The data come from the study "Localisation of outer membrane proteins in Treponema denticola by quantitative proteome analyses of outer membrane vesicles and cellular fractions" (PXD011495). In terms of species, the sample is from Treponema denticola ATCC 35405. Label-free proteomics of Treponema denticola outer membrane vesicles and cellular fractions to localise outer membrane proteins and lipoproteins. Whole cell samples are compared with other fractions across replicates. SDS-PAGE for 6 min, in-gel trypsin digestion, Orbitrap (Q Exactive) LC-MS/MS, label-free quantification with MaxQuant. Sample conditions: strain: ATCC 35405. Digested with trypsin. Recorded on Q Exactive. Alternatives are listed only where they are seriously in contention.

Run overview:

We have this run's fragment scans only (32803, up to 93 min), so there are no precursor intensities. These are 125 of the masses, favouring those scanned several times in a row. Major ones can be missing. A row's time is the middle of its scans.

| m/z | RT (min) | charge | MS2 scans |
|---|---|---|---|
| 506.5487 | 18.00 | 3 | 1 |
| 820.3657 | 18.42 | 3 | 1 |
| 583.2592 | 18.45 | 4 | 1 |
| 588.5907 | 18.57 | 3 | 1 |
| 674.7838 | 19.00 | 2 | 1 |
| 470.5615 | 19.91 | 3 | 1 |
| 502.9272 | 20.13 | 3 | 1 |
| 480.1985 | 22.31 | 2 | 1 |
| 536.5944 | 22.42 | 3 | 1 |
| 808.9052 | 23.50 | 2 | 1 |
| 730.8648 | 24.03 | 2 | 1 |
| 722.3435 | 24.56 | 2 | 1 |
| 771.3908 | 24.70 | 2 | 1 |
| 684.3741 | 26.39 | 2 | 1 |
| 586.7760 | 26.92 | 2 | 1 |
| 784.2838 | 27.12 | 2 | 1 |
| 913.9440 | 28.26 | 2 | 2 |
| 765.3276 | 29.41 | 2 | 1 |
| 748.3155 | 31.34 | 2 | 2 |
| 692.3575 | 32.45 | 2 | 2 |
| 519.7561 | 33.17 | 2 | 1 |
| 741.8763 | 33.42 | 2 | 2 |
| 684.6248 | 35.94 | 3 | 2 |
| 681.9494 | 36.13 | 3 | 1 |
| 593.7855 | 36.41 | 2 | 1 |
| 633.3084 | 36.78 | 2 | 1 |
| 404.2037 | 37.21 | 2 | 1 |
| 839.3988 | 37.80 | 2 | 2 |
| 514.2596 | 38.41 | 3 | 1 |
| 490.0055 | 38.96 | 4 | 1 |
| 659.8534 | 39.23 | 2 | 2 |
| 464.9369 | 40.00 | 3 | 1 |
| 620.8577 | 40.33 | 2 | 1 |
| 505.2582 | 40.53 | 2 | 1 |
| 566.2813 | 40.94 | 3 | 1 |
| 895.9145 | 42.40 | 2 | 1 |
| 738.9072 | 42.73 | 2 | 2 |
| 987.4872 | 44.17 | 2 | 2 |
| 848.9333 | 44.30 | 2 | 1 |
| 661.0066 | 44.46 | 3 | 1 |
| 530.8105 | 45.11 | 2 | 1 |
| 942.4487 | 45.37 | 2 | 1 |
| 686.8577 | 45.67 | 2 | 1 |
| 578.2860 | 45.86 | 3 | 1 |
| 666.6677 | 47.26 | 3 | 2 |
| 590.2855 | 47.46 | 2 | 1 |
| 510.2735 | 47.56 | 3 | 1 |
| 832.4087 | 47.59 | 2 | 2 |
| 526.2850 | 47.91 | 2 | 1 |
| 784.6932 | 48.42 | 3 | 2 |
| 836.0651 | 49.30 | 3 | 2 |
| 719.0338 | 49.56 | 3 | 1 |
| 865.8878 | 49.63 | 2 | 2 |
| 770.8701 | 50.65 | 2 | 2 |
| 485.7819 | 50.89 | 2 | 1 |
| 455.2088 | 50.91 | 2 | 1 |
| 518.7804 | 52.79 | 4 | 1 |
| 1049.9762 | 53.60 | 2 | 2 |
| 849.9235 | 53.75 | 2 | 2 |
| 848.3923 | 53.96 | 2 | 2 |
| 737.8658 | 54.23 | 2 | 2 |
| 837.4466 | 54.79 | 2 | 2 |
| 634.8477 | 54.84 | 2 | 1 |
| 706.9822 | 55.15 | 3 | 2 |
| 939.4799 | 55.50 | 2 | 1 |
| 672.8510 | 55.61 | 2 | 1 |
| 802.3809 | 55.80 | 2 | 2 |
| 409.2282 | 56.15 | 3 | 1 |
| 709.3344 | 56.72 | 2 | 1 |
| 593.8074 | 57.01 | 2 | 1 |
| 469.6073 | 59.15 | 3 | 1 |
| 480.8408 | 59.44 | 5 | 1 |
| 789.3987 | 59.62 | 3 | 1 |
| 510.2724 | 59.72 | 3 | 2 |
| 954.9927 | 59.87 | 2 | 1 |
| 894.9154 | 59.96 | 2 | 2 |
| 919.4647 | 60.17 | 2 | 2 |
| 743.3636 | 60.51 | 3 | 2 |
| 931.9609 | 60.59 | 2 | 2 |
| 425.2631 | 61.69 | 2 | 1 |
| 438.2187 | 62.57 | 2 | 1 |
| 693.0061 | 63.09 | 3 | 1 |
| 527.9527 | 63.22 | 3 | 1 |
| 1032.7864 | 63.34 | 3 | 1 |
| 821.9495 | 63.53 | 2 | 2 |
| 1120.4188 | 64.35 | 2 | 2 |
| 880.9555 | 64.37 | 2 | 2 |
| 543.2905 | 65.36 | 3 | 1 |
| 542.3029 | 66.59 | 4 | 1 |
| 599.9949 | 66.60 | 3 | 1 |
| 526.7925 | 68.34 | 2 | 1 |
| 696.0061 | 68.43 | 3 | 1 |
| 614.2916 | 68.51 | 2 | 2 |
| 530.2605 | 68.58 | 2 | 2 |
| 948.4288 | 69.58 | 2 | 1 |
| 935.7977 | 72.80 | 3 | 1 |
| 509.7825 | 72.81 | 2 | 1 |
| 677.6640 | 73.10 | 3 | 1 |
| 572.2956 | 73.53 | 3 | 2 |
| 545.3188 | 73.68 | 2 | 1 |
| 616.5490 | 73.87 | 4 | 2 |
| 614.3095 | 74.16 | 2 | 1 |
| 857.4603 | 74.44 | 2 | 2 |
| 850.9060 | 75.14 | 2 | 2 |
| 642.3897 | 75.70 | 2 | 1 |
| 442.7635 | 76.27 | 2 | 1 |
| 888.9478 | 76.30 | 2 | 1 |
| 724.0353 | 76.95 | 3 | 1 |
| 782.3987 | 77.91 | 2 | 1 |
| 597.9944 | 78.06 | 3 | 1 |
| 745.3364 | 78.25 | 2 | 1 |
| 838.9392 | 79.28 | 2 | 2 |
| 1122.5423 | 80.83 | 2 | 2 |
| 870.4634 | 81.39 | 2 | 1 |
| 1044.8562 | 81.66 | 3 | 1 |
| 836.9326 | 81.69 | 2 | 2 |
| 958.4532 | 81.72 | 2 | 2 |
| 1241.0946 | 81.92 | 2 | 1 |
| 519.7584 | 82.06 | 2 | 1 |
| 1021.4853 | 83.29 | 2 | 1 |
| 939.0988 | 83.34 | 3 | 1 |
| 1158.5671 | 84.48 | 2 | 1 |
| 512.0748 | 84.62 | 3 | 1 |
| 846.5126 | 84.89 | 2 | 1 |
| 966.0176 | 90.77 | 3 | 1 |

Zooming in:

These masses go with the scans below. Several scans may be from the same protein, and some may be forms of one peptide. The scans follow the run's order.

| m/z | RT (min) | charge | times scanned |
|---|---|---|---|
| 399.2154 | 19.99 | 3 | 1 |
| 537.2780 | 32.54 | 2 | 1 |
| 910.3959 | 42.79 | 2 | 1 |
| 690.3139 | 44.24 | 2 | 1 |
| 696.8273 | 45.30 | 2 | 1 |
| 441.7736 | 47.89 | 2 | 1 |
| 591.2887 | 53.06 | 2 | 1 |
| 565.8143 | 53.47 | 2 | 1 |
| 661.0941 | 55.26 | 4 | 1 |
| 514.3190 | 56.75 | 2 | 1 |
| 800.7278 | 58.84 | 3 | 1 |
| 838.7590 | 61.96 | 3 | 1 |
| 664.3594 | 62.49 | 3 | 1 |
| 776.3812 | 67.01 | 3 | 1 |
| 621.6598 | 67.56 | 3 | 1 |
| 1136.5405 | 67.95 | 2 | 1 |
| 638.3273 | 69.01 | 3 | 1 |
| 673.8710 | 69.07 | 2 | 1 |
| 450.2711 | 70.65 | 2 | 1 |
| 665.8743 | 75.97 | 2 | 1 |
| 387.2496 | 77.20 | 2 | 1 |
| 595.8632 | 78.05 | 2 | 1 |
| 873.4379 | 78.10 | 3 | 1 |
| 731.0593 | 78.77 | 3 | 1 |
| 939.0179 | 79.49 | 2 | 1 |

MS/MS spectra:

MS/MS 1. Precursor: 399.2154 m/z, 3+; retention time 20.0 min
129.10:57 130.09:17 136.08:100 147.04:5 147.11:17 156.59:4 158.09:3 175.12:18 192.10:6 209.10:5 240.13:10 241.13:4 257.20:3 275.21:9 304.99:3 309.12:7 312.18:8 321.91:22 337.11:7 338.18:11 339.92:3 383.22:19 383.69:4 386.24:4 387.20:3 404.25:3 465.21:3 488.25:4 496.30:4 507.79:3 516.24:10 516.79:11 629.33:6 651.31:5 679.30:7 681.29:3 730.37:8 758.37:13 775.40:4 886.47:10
Candidate sequences:
#1 YTREEIEKK [99%]
Peak labels:
y1	147.11
y2	275.21
y3	404.25
y8²⁺	516.79
b5	679.30
y1-H2O	129.10
y1-NH3	130.09
y2-H2O	257.20
y3-H2O	386.24
y8-H2O²⁺	507.79
a5	651.31
int. TRE	387.20
int. TREE	516.24
imm. Y	136.08

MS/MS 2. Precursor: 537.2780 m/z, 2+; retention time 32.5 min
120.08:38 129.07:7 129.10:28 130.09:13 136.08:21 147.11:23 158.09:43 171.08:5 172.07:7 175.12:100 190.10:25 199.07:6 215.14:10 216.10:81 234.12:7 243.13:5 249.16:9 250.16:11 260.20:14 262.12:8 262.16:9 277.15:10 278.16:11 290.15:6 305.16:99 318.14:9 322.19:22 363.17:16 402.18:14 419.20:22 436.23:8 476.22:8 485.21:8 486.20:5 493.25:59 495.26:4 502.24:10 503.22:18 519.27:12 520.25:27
Candidate sequences: not identified

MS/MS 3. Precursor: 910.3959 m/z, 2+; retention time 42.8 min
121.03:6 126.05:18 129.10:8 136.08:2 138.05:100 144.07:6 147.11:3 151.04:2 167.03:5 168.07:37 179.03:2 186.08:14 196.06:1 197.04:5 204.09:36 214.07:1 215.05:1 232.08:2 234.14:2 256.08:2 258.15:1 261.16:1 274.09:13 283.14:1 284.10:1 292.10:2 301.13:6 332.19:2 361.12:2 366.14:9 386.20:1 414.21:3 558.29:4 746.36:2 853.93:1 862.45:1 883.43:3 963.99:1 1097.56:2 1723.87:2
Candidate sequences: unidentified

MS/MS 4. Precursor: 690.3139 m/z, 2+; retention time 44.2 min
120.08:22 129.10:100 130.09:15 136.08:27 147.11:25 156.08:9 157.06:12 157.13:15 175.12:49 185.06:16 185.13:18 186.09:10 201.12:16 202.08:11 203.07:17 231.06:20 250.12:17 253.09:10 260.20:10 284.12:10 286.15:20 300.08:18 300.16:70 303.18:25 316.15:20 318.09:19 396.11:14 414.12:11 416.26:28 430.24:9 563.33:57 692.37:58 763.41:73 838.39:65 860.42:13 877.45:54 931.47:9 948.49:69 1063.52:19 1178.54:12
Candidate sequences:
#1 GGSN(+0.98)DANAEFLQR [95%]
Peak labels:
y1	175.12
y2	303.18
y3	416.26
y4	563.33
y5	692.37
y6	763.41
y7	877.45
y8	948.49
y9	1063.52
y10	1178.54
b3	202.08
y2-NH3	286.15
y7-NH3	860.42
y8-NH3	931.47
b4-NH3	300.08
b5-H2O	414.12
int. SN(+0.98)-H2O	185.06
int. AN	186.09
int. SN(+0.98)	203.07
int. N(+0.98)D	231.06
int. SN(+0.98)D	318.09
imm. F	120.08

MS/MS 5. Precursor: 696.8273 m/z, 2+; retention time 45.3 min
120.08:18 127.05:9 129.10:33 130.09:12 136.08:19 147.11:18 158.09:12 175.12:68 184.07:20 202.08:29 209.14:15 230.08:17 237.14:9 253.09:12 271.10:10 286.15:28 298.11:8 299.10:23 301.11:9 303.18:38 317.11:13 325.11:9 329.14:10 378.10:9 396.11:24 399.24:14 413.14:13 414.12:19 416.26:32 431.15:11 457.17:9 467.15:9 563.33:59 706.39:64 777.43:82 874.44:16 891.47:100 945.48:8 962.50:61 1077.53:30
Compared with scan 4, the neutral mass is about 13.03 Da heavier. The peaks in common include that scan's b3, y1, y2, y3 and y4.
Candidate sequences:
#1 GGSNDANAE(+14.02)FLQR [90%]
Peak labels:
y1	175.12
y2	303.18
y3	416.26
y4	563.33
y5	706.39
y6	777.43
y7	891.47
y8	962.50
y9	1077.53
b3	202.08
b5	431.15
y1-NH3	158.09
y2-NH3	286.15
y3-NH3	399.24
y7-NH3	874.44
y8-NH3	945.48
b3-H2O	184.07
b4-H2O	298.11
b4-NH3	299.10
b5-H2O	413.14
b5-NH3	414.12
int. ND	230.08
int. NDA	301.11
int. SND	317.11
int. NAE(+14.02)	329.14
imm. F	120.08

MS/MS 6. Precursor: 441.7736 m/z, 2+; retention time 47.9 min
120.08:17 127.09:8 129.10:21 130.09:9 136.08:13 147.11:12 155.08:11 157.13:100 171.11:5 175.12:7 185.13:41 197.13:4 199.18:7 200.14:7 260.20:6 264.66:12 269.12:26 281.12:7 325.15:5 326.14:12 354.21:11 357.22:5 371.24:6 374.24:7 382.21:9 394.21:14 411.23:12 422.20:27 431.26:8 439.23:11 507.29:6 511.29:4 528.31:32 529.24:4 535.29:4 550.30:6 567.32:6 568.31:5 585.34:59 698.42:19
Candidate sequences:
#1 ALIGPGNLK [99%]
Peak labels:
y1	147.11
y2	260.20
y3	374.24
y4	431.26
y5	528.31
y5²⁺	264.66
y6	585.34
y7	698.42
b2	185.13
y1-H2O	129.10
y1-NH3	130.09
y3-NH3	357.22
y5-NH3	511.29
y6-NH3	568.31
a2	157.13
int. GP-CO	127.09
int. GP	155.08
int. IG	171.11
int. PGN	269.12
int. GPGN	326.14
int. PGNL	382.21

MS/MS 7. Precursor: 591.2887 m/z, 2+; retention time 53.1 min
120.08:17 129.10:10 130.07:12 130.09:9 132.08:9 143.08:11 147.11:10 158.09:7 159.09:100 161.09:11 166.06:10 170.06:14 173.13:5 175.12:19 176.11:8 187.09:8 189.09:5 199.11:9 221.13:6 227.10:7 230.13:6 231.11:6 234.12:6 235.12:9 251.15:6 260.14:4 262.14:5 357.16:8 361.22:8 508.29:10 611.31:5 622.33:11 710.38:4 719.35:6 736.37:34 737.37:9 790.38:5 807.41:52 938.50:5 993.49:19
Candidate sequences:
#1 STWANNFSVR [99%]
Peak labels:
y1	175.12
y3	361.22
y4	508.29
y5	622.33
y6	736.37
y7	807.41
y8	993.49
b2	189.09
y1-NH3	158.09
y6-NH3	719.35
y7-NH3	790.38
b3-H2O	357.16
a2	161.09
imm. F	120.08
imm. W	159.09

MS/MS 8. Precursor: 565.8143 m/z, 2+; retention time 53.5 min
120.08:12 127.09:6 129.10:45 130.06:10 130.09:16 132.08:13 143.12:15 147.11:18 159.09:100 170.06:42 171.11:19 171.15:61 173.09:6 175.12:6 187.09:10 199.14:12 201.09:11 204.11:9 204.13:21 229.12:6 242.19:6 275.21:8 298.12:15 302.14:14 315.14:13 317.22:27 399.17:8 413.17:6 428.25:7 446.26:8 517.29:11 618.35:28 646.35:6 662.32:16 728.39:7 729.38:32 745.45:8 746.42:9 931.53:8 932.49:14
Candidate sequences:
#1 VVWQTAELGK [99%]
Peak labels:
y1	147.11
y2	204.13
y3	317.22
y4	446.26
y5	517.29
y6	618.35
y8	932.49
b2	199.14
y1-H2O	129.10
y1-NH3	130.09
y4-H2O	428.25
y7-H2O	728.39
y7-NH3	729.38
a2	171.15
int. LG-CO	143.12
int. LG	171.11
int. TA	173.09
int. AE	201.09
int. WQ	315.14
imm. W	159.09

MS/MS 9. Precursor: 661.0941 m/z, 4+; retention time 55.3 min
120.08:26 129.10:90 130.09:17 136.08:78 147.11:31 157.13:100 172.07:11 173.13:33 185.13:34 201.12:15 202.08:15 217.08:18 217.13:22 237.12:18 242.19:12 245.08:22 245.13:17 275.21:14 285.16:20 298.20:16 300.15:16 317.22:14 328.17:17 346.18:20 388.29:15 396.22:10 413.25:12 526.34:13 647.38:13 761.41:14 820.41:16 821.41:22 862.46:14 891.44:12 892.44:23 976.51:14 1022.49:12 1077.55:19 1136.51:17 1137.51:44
Candidate sequences:
#1 LKNGIPFTYSINSETNTNSGDIKK [90%]
Peak labels:
y1	147.11
y2	275.21
y3	388.29
y7	761.41
y8	862.46
y9	976.51
y10	1077.55
b2	242.19
b4	413.25
b5	526.34
y1-H2O	129.10
y1-NH3	130.09
b4-NH3	396.22
int. NGI	285.16
int. PFT-H2O	328.17
int. PFT	346.18
imm. F	120.08
imm. Y	136.08

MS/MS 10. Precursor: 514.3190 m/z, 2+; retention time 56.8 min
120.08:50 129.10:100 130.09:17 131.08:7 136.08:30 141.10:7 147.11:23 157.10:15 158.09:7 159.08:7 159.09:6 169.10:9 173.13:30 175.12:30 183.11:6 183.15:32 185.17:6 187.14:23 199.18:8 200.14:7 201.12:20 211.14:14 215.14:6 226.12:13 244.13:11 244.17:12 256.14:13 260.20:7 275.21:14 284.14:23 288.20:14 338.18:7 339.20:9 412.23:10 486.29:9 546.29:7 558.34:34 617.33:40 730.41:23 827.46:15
Candidate sequences:
#1 GVSLIPWKK [99%]
Peak labels:
y1	147.11
y2	275.21
y4	558.34
b2	157.10
b3	244.13
y1-NH3	130.09
b3-H2O	226.12
b4-H2O	339.20
a2	129.10
int. PWK	412.23
imm. W	159.09

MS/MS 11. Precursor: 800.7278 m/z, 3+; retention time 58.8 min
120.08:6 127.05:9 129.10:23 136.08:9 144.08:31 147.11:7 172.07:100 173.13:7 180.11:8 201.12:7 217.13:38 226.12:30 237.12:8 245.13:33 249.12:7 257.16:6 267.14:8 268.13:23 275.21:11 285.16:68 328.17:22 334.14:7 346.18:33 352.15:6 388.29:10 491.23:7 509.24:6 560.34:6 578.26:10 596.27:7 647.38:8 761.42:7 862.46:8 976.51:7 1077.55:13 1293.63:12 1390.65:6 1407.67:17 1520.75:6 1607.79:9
Against scan 9, this peptide measures about 241.19 Da lighter. Shared peaks include that scan's y1, y2, y3, y7, y8, y9 and y10. Moved by the same mass: that scan's b4 to 172.07 (b2 here), b5 to 285.16 (b3 here).
Candidate sequences:
#1 NGIPFTYSINSETNTNSGDIKK [99%]
Peak labels:
y1	147.11
y2	275.21
y3	388.29
y5	560.34
y6	647.38
y7	761.42
y8	862.46
y9	976.51
y10	1077.55
y12	1293.63
y13	1407.67
y14	1520.75
y15	1607.79
b2	172.07
b3	285.16
y1-H2O	129.10
y13-NH3	1390.65
b3-H2O	267.14
b3-NH3	268.13
a2	144.08
a3	257.16
int. SI-CO	173.13
int. SI	201.12
int. PF-CO	217.13
int. PF	245.13
int. FT	249.12
int. PFT-H2O	328.17
int. TYS-H2O	334.14
int. PFT	346.18
int. TYS	352.15
int. PFTY	509.24
int. PFTYS	596.27
imm. F	120.08
imm. Y	136.08

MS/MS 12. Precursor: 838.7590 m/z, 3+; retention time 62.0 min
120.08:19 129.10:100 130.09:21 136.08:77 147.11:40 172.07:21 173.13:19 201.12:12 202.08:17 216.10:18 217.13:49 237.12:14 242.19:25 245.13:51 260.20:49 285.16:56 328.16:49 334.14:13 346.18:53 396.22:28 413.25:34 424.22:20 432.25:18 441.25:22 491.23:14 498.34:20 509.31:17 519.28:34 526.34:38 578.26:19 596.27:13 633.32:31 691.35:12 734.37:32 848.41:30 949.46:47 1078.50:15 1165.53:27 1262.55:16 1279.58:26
Candidate sequences:
#1 LKNGIPFTYSINSETNTNSGDIK selected as M+1 [99%]
Peak labels:
y1	147.11
y2	260.20
y4	432.25
y5	519.28
y6	633.32
y7	734.37
y8	848.41
y9	949.46
y10	1078.50
y11	1165.53
y12	1279.58
b2	242.19
b4	413.25
b5	526.34
y1-H2O	129.10
y1-NH3	130.09
y12-NH3	1262.55
b4-NH3	396.22
b5-NH3	509.31
a5	498.34
int. NG	172.07
int. SI-CO	173.13
int. SI	201.12
int. NS	202.08
int. TN	216.10
int. PF-CO	217.13
int. PF	245.13
int. NGI	285.16
int. PFT-H2O	328.16
int. PFT	346.18
int. PFTYS	596.27
imm. F	120.08
imm. Y	136.08

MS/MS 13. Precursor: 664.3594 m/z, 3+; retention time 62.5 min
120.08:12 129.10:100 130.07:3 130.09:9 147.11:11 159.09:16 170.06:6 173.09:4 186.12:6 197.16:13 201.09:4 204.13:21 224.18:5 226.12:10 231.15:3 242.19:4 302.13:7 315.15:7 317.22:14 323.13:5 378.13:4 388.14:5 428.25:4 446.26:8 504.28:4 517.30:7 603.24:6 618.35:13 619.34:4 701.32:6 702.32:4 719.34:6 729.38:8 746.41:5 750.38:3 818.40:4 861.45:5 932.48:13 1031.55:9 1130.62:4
Against scan 8, this peptide measures about 860.44 Da heavier. Shared peaks include that scan's y1, y2, y3, y4, y5, y6 and y8.
Candidate sequences:
#1 KIFDDNKVVWQTAELGK [99%]
Peak labels:
y1	147.11
y2	204.13
y3	317.22
y4	446.26
y5	517.30
y6	618.35
y7	746.41
y8	932.48
y9	1031.55
y10	1130.62
b2	242.19
b4	504.28
b7	861.45
y1-H2O	129.10
y1-NH3	130.09
y4-H2O	428.25
y7-NH3	729.38
b2-H2O	224.18
b3-H2O²⁺	186.12
int. TA	173.09
int. AE	201.09
int. TAE	302.13
int. WQ	315.15
int. FDD	378.13
imm. F	120.08
imm. W	159.09

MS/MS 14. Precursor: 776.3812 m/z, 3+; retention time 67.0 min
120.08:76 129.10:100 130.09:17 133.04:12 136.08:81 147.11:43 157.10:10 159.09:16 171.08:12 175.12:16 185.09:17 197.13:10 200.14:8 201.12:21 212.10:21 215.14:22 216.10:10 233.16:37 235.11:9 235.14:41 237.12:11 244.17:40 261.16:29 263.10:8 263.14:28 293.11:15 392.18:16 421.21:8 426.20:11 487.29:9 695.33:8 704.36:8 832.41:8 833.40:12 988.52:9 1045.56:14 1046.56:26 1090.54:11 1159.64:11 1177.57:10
Candidate sequences: no reliable match

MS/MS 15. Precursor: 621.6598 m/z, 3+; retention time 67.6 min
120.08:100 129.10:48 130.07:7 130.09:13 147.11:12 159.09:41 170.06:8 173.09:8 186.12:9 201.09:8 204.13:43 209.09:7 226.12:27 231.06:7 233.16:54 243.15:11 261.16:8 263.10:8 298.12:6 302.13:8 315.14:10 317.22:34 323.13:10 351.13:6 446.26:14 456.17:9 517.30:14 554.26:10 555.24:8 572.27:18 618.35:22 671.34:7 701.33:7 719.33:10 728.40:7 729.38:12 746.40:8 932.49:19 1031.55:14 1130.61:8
Compared with scan 13, this peptide measures about 128.10 Da lighter. Shared peaks include that scan's y3, y4, y5, y6, y7, y8, y9 and y10.
Candidate sequences:
#1 IFDDNKVVWQTAELGK [99%]
Peak labels:
y1	147.11
y2	204.13
y3	317.22
y4	446.26
y5	517.30
y6	618.35
y7	746.40
y8	932.49
y9	1031.55
y10	1130.61
b2	261.16
y1-H2O	129.10
y1-NH3	130.09
y2-H2O	186.12
y7-H2O	728.40
y7-NH3	729.38
b2-H2O	243.15
a2	233.16
int. TA	173.09
int. AE	201.09
int. DD	231.06
int. FD	263.10
int. TAE	302.13
int. WQ	315.14
imm. F	120.08
imm. W	159.09

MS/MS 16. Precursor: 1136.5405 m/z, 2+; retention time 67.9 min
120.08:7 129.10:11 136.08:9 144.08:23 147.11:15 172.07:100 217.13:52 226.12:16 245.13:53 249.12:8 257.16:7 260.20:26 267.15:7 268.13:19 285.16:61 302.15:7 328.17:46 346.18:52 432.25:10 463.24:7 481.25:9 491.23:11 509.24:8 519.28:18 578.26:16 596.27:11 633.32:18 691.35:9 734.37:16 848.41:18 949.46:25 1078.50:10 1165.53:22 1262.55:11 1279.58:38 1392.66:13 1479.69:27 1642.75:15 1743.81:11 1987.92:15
Against scan 11, this peptide measures about 128.10 Da lighter. Shared peaks include scan 11's b2, b3 and y1. Moved by the same mass: that scan's y3 to 260.20 (y2 here), y5 to 432.25 (y4 here), y6 to 519.28 (y5 here), y7 to 633.32 (y6 here), y8 to 734.37 (y7 here).
Candidate sequences:
#1 NGIPFTYSINSETNTNSGDIK [99%]
Peak labels:
y1	147.11
y2	260.20
y4	432.25
y5	519.28
y6	633.32
y7	734.37
y8	848.41
y9	949.46
y10	1078.50
y11	1165.53
y12	1279.58
y13	1392.66
y14	1479.69
y15	1642.75
y16	1743.81
y18	1987.92
b2	172.07
b3	285.16
y1-H2O	129.10
y12-NH3	1262.55
b3-H2O	267.15
b3-NH3	268.13
a2	144.08
a3	257.16
int. PF-CO	217.13
int. PF	245.13
int. FT	249.12
int. PFT-H2O	328.17
int. PFT	346.18
int. PFTY	509.24
int. PFTYS	596.27
imm. F	120.08
imm. Y	136.08

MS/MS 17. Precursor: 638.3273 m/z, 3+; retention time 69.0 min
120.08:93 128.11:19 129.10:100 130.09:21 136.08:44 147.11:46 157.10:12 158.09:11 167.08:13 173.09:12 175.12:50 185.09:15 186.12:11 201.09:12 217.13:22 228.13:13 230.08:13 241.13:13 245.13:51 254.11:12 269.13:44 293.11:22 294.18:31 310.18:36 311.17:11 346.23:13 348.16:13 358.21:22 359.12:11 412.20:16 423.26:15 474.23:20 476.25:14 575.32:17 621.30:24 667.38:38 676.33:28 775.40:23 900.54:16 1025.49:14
Candidate sequences:
#1 AEKAEFVINDEPFIYK [99%]
Peak labels:
y1	147.11
y2	310.18
y3	423.26
y5	667.38
y8	1025.49
b2	201.09
b6	676.33
b7	775.40
y1-H2O	129.10
y1-NH3	130.09
b3-H2O	311.17
a2	173.09
int. AEF	348.16
int. PFI	358.21
int. NDE	359.12
int. KAEF	476.25
imm. F	120.08
imm. Y	136.08

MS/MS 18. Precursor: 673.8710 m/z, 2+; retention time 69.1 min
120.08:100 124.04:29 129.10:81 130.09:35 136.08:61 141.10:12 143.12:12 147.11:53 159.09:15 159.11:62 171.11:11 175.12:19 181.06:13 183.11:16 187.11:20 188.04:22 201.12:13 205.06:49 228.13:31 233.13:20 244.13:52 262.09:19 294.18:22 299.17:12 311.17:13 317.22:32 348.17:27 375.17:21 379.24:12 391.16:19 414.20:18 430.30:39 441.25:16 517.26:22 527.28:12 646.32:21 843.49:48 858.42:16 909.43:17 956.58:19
Candidate sequences:
#1 SVGM(+15.99)IGLGADIGIK [99%]
Peak labels:
y1	147.11
y3	317.22
y4	430.30
y9	843.49
y10	956.58
b2	187.11
b3	244.13
b4	391.16
y1-H2O	129.10
y1-NH3	130.09
a2	159.11
int. GLG	228.13
int. GLGA	299.17
int. GM(+15.99)IG	375.17

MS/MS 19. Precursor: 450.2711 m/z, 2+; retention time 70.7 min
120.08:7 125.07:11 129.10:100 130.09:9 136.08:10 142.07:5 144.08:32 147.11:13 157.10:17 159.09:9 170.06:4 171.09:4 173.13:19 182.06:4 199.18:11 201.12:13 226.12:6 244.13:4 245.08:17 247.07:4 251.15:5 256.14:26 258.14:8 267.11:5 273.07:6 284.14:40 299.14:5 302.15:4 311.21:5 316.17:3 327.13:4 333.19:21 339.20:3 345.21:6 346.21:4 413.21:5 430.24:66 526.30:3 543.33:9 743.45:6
Relative to scan 10, this peptide measures about 128.10 Da lighter. Shared peaks include scan 10's b2, b3 and y1. Shifted by that mass: scan 10's y4 to 430.24 (y3 here).
Candidate sequences:
#1 GVSLIPWK [99%]
Peak labels:
y1	147.11
y2	333.19
y3	430.24
y4	543.33
y6	743.45
b2	157.10
b3	244.13
y1-NH3	130.09
y2-NH3	316.17
y4-NH3	526.30
b3-H2O	226.12
b4-H2O	339.20
a2	129.10
int. SL-CO	173.13
int. SL	201.12
int. PW-CO	256.14
int. PW	284.14
imm. W	159.09

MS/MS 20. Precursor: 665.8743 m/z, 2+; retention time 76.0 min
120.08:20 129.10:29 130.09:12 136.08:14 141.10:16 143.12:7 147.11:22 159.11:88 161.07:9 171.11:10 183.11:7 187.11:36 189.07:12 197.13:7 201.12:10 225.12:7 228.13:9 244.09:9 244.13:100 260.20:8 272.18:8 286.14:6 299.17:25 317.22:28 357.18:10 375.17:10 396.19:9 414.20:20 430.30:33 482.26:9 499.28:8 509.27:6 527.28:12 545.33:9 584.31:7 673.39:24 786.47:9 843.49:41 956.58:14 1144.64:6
Relative to scan 18, the neutral mass is about 15.99 Da lighter. Shared peaks include scan 18's b2, b3, y1, y3, y4, y9 and y10. Shifted by that mass: that scan's b4 to 375.17.
Candidate sequences:
#1 SVGMIGLGADIGIK [99%]
Peak labels:
y1	147.11
y2	260.20
y3	317.22
y4	430.30
y5	545.33
y7	673.39
y8	786.47
y9	843.49
y10	956.58
y12	1144.64
b2	187.11
b3	244.13
b4	375.17
y1-H2O	129.10
y1-NH3	130.09
a2	159.11
int. IG-CO	143.12
int. GM-CO	161.07
int. IG	171.11
int. GM	189.07
int. GLG	228.13
int. GAD	244.09
int. DIG	286.14
int. GLGA	299.17
int. LGAD	357.18

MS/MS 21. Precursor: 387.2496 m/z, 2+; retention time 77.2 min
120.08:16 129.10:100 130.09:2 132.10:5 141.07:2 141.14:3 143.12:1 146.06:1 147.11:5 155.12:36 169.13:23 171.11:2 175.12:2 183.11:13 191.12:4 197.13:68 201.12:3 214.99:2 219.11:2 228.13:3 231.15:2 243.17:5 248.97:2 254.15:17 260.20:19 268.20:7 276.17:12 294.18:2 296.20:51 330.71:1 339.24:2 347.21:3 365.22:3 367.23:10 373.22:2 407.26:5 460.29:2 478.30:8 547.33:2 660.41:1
Candidate sequences: unidentified

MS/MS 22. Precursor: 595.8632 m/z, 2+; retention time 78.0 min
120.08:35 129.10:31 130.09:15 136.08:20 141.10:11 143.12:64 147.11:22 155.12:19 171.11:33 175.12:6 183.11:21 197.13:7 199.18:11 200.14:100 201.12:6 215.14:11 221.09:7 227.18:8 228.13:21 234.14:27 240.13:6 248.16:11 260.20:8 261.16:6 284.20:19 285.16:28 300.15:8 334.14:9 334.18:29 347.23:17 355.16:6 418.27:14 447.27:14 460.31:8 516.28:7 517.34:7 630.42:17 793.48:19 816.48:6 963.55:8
Candidate sequences:
#1 GLNIYGLLISK [99%]
Peak labels:
y1	147.11
y2	234.14
y3	347.23
y4	460.31
y6	630.42
y7	793.48
b2	171.11
b3	285.16
y1-H2O	129.10
y1-NH3	130.09
a2	143.12
int. GLL	284.20
int. IYG	334.18
imm. Y	136.08
Apparently also in the isolation window: NIFGELVGITK [z=2] - b2 228.13, y2 248.16, y4 418.27, y5 517.34, y8 816.48, y9 963.55

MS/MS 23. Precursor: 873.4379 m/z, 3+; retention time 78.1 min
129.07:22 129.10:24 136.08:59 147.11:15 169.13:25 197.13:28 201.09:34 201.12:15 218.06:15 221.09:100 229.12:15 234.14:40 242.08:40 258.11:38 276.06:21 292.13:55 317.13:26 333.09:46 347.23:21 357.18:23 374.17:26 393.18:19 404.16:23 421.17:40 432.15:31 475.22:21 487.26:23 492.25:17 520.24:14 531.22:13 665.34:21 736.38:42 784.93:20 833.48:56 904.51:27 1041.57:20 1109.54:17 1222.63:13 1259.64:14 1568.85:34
Candidate sequences:
#1 YGAEVVDC(+57.02)GVPVLSMHAPFEILSK [99%]
Peak labels:
y1	147.11
y2	234.14
y3	347.23
y7	833.48
y8	904.51
y9	1041.57
y11	1259.64
y14	1568.85
y14²⁺	784.93
b2	221.09
b3	292.13
b4	421.17
b5	520.24
y1-H2O	129.10
a4	393.18
a5	492.25
int. GA	129.07
int. VP-CO	169.13
int. VP	197.13
int. AE	201.09
int. LS	201.12
int. C(+57.02)G	218.06
int. EV	229.12
int. GAE	258.11
int. DC(+57.02)	276.06
int. C(+57.02)GV	317.13
int. DC(+57.02)G	333.09
int. GAEV	357.18
int. PFE	374.17
int. VDC(+57.02)G	432.15
int. PFEI	487.26
int. PVLSMH	665.34
imm. Y	136.08

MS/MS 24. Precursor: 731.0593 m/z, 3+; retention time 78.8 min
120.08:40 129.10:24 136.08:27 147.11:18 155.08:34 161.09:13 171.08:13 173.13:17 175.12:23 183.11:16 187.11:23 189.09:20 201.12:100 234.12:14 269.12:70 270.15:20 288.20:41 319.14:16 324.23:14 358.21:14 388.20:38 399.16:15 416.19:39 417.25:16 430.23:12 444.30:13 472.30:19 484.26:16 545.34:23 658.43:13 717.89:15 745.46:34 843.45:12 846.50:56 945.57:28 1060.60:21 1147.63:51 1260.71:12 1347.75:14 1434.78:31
Candidate sequences:
#1 DLPGNFISSLSDVTSLKEIR [99%]
Peak labels:
y1	175.12
y2	288.20
y3	417.25
y4	545.34
y5	658.43
y6	745.46
y7	846.50
y8	945.57
y9	1060.60
y10	1147.63
y11	1260.71
y12	1347.75
y13	1434.78
y13²⁺	717.89
a2	201.12
int. PG	155.08
int. TS-CO	161.09
int. TS-H2O	171.08
int. TS	189.09
int. PGN	269.12
int. GNF	319.14
int. PGNF	416.19
imm. F	120.08

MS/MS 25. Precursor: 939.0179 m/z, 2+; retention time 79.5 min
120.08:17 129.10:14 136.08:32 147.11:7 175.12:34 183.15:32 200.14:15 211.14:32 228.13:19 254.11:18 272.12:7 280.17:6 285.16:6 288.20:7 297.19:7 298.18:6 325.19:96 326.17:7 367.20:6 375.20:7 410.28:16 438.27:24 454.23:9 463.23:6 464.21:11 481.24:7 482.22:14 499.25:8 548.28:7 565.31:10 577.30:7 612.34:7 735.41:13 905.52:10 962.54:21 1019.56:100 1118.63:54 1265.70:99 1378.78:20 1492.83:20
Candidate sequences:
#1 SSPLNIFVGGGLGINYIR [99%]
Peak labels:
y1	175.12
y2	288.20
y4	565.31
y6	735.41
y8	905.52
y9	962.54
y10	1019.56
y11	1118.63
y12	1265.70
y13	1378.78
y14	1492.83
b3	272.12
b5	499.25
b6	612.34
y4-NH3	548.28
b3-H2O	254.11
b4-H2O	367.20
b5-H2O	481.24
b5-NH3	482.22
int. PL-CO	183.15
int. LN-CO	200.14
int. PL	211.14
int. LN	228.13
int. SPL-H2O	280.17
int. GIN	285.16
int. SPL	298.18
int. PLN	325.19
int. NIF	375.20
int. PLNI	438.27
imm. F	120.08
imm. Y	136.08

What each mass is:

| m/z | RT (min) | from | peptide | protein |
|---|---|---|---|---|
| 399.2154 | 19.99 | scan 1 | YTREEIEKK | Lipoprotein (Q73M09) |
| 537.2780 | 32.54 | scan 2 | unknown | - |
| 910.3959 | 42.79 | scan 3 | unknown | - |
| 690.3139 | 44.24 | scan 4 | GGSN(+0.98)DANAEFLQR | M18 family aminopeptidase (Q73K28) |
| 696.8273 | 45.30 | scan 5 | GGSNDANAE(+14.02)FLQR | M18 family aminopeptidase (Q73K28) |
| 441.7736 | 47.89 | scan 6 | ALIGPGNLK | Outer membrane protein beta-barrel domain-containing protein (Q73JA1) |
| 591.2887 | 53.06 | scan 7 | STWANNFSVR | Outer membrane protein beta-barrel domain-containing protein (Q73JA1) |
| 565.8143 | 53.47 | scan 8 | VVWQTAELGK | M18 family aminopeptidase (Q73K28) |
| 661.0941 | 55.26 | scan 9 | LKNGIPFTYSINSETNTNSGDIKK | Outer membrane protein beta-barrel domain-containing protein (Q73JA1) |
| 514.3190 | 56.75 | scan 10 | GVSLIPWKK | Lipoprotein (Q73M09) |
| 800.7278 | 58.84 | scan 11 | NGIPFTYSINSETNTNSGDIKK | Outer membrane protein beta-barrel domain-containing protein (Q73JA1) |
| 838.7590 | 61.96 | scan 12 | LKNGIPFTYSINSETNTNSGDIK selected as M+1 | Outer membrane protein beta-barrel domain-containing protein (Q73JA1) |
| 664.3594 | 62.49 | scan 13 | KIFDDNKVVWQTAELGK | M18 family aminopeptidase (Q73K28) |
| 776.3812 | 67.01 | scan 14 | unknown | - |
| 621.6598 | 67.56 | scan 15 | IFDDNKVVWQTAELGK | M18 family aminopeptidase (Q73K28) |
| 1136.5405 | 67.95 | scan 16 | NGIPFTYSINSETNTNSGDIK | Outer membrane protein beta-barrel domain-containing protein (Q73JA1) |
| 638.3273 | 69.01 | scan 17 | AEKAEFVINDEPFIYK | Lipoprotein (Q73M09) |
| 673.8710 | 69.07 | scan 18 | SVGM(+15.99)IGLGADIGIK | Outer membrane protein beta-barrel domain-containing protein (Q73JA1) |
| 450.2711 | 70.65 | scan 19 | GVSLIPWK | Lipoprotein (Q73M09) |
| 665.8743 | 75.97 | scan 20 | SVGMIGLGADIGIK | Outer membrane protein beta-barrel domain-containing protein (Q73JA1) |
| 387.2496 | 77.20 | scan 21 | unknown | - |
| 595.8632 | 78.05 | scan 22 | GLNIYGLLISK | Lipoprotein (Q73M09) |
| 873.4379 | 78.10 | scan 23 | YGAEVVDC(+57.02)GVPVLSMHAPFEILSK | M18 family aminopeptidase (Q73K28) |
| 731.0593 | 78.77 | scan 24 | DLPGNFISSLSDVTSLKEIR | Outer membrane protein beta-barrel domain-containing protein (Q73JA1) |
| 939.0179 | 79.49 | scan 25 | SSPLNIFVGGGLGINYIR | Outer membrane protein beta-barrel domain-containing protein (Q73JA1) |

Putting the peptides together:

- Scans 1, 10, 17, 19 and 22: 5 peptides of Lipoprotein (TDE_1702, Q73M09). These scans cover residues 32-65 and 110-120 of its 185 residues.
- Scans 4, 5, 8, 13, 15 and 23: 5 peptides of M18 family aminopeptidase (TDE_2589, Q73K28). These scans cover residues 383-395, 398-414 and 430-453 of its 468 residues.
- Scans 6, 7, 9, 11, 12, 16, 18, 20, 24 and 25: 9 peptides of Outer membrane protein beta-barrel domain-containing protein (TDE_2674, Q73JA1). These scans cover residues 57-65, 141-158, 162-195, 227-250 and 254-263 of its 270 residues.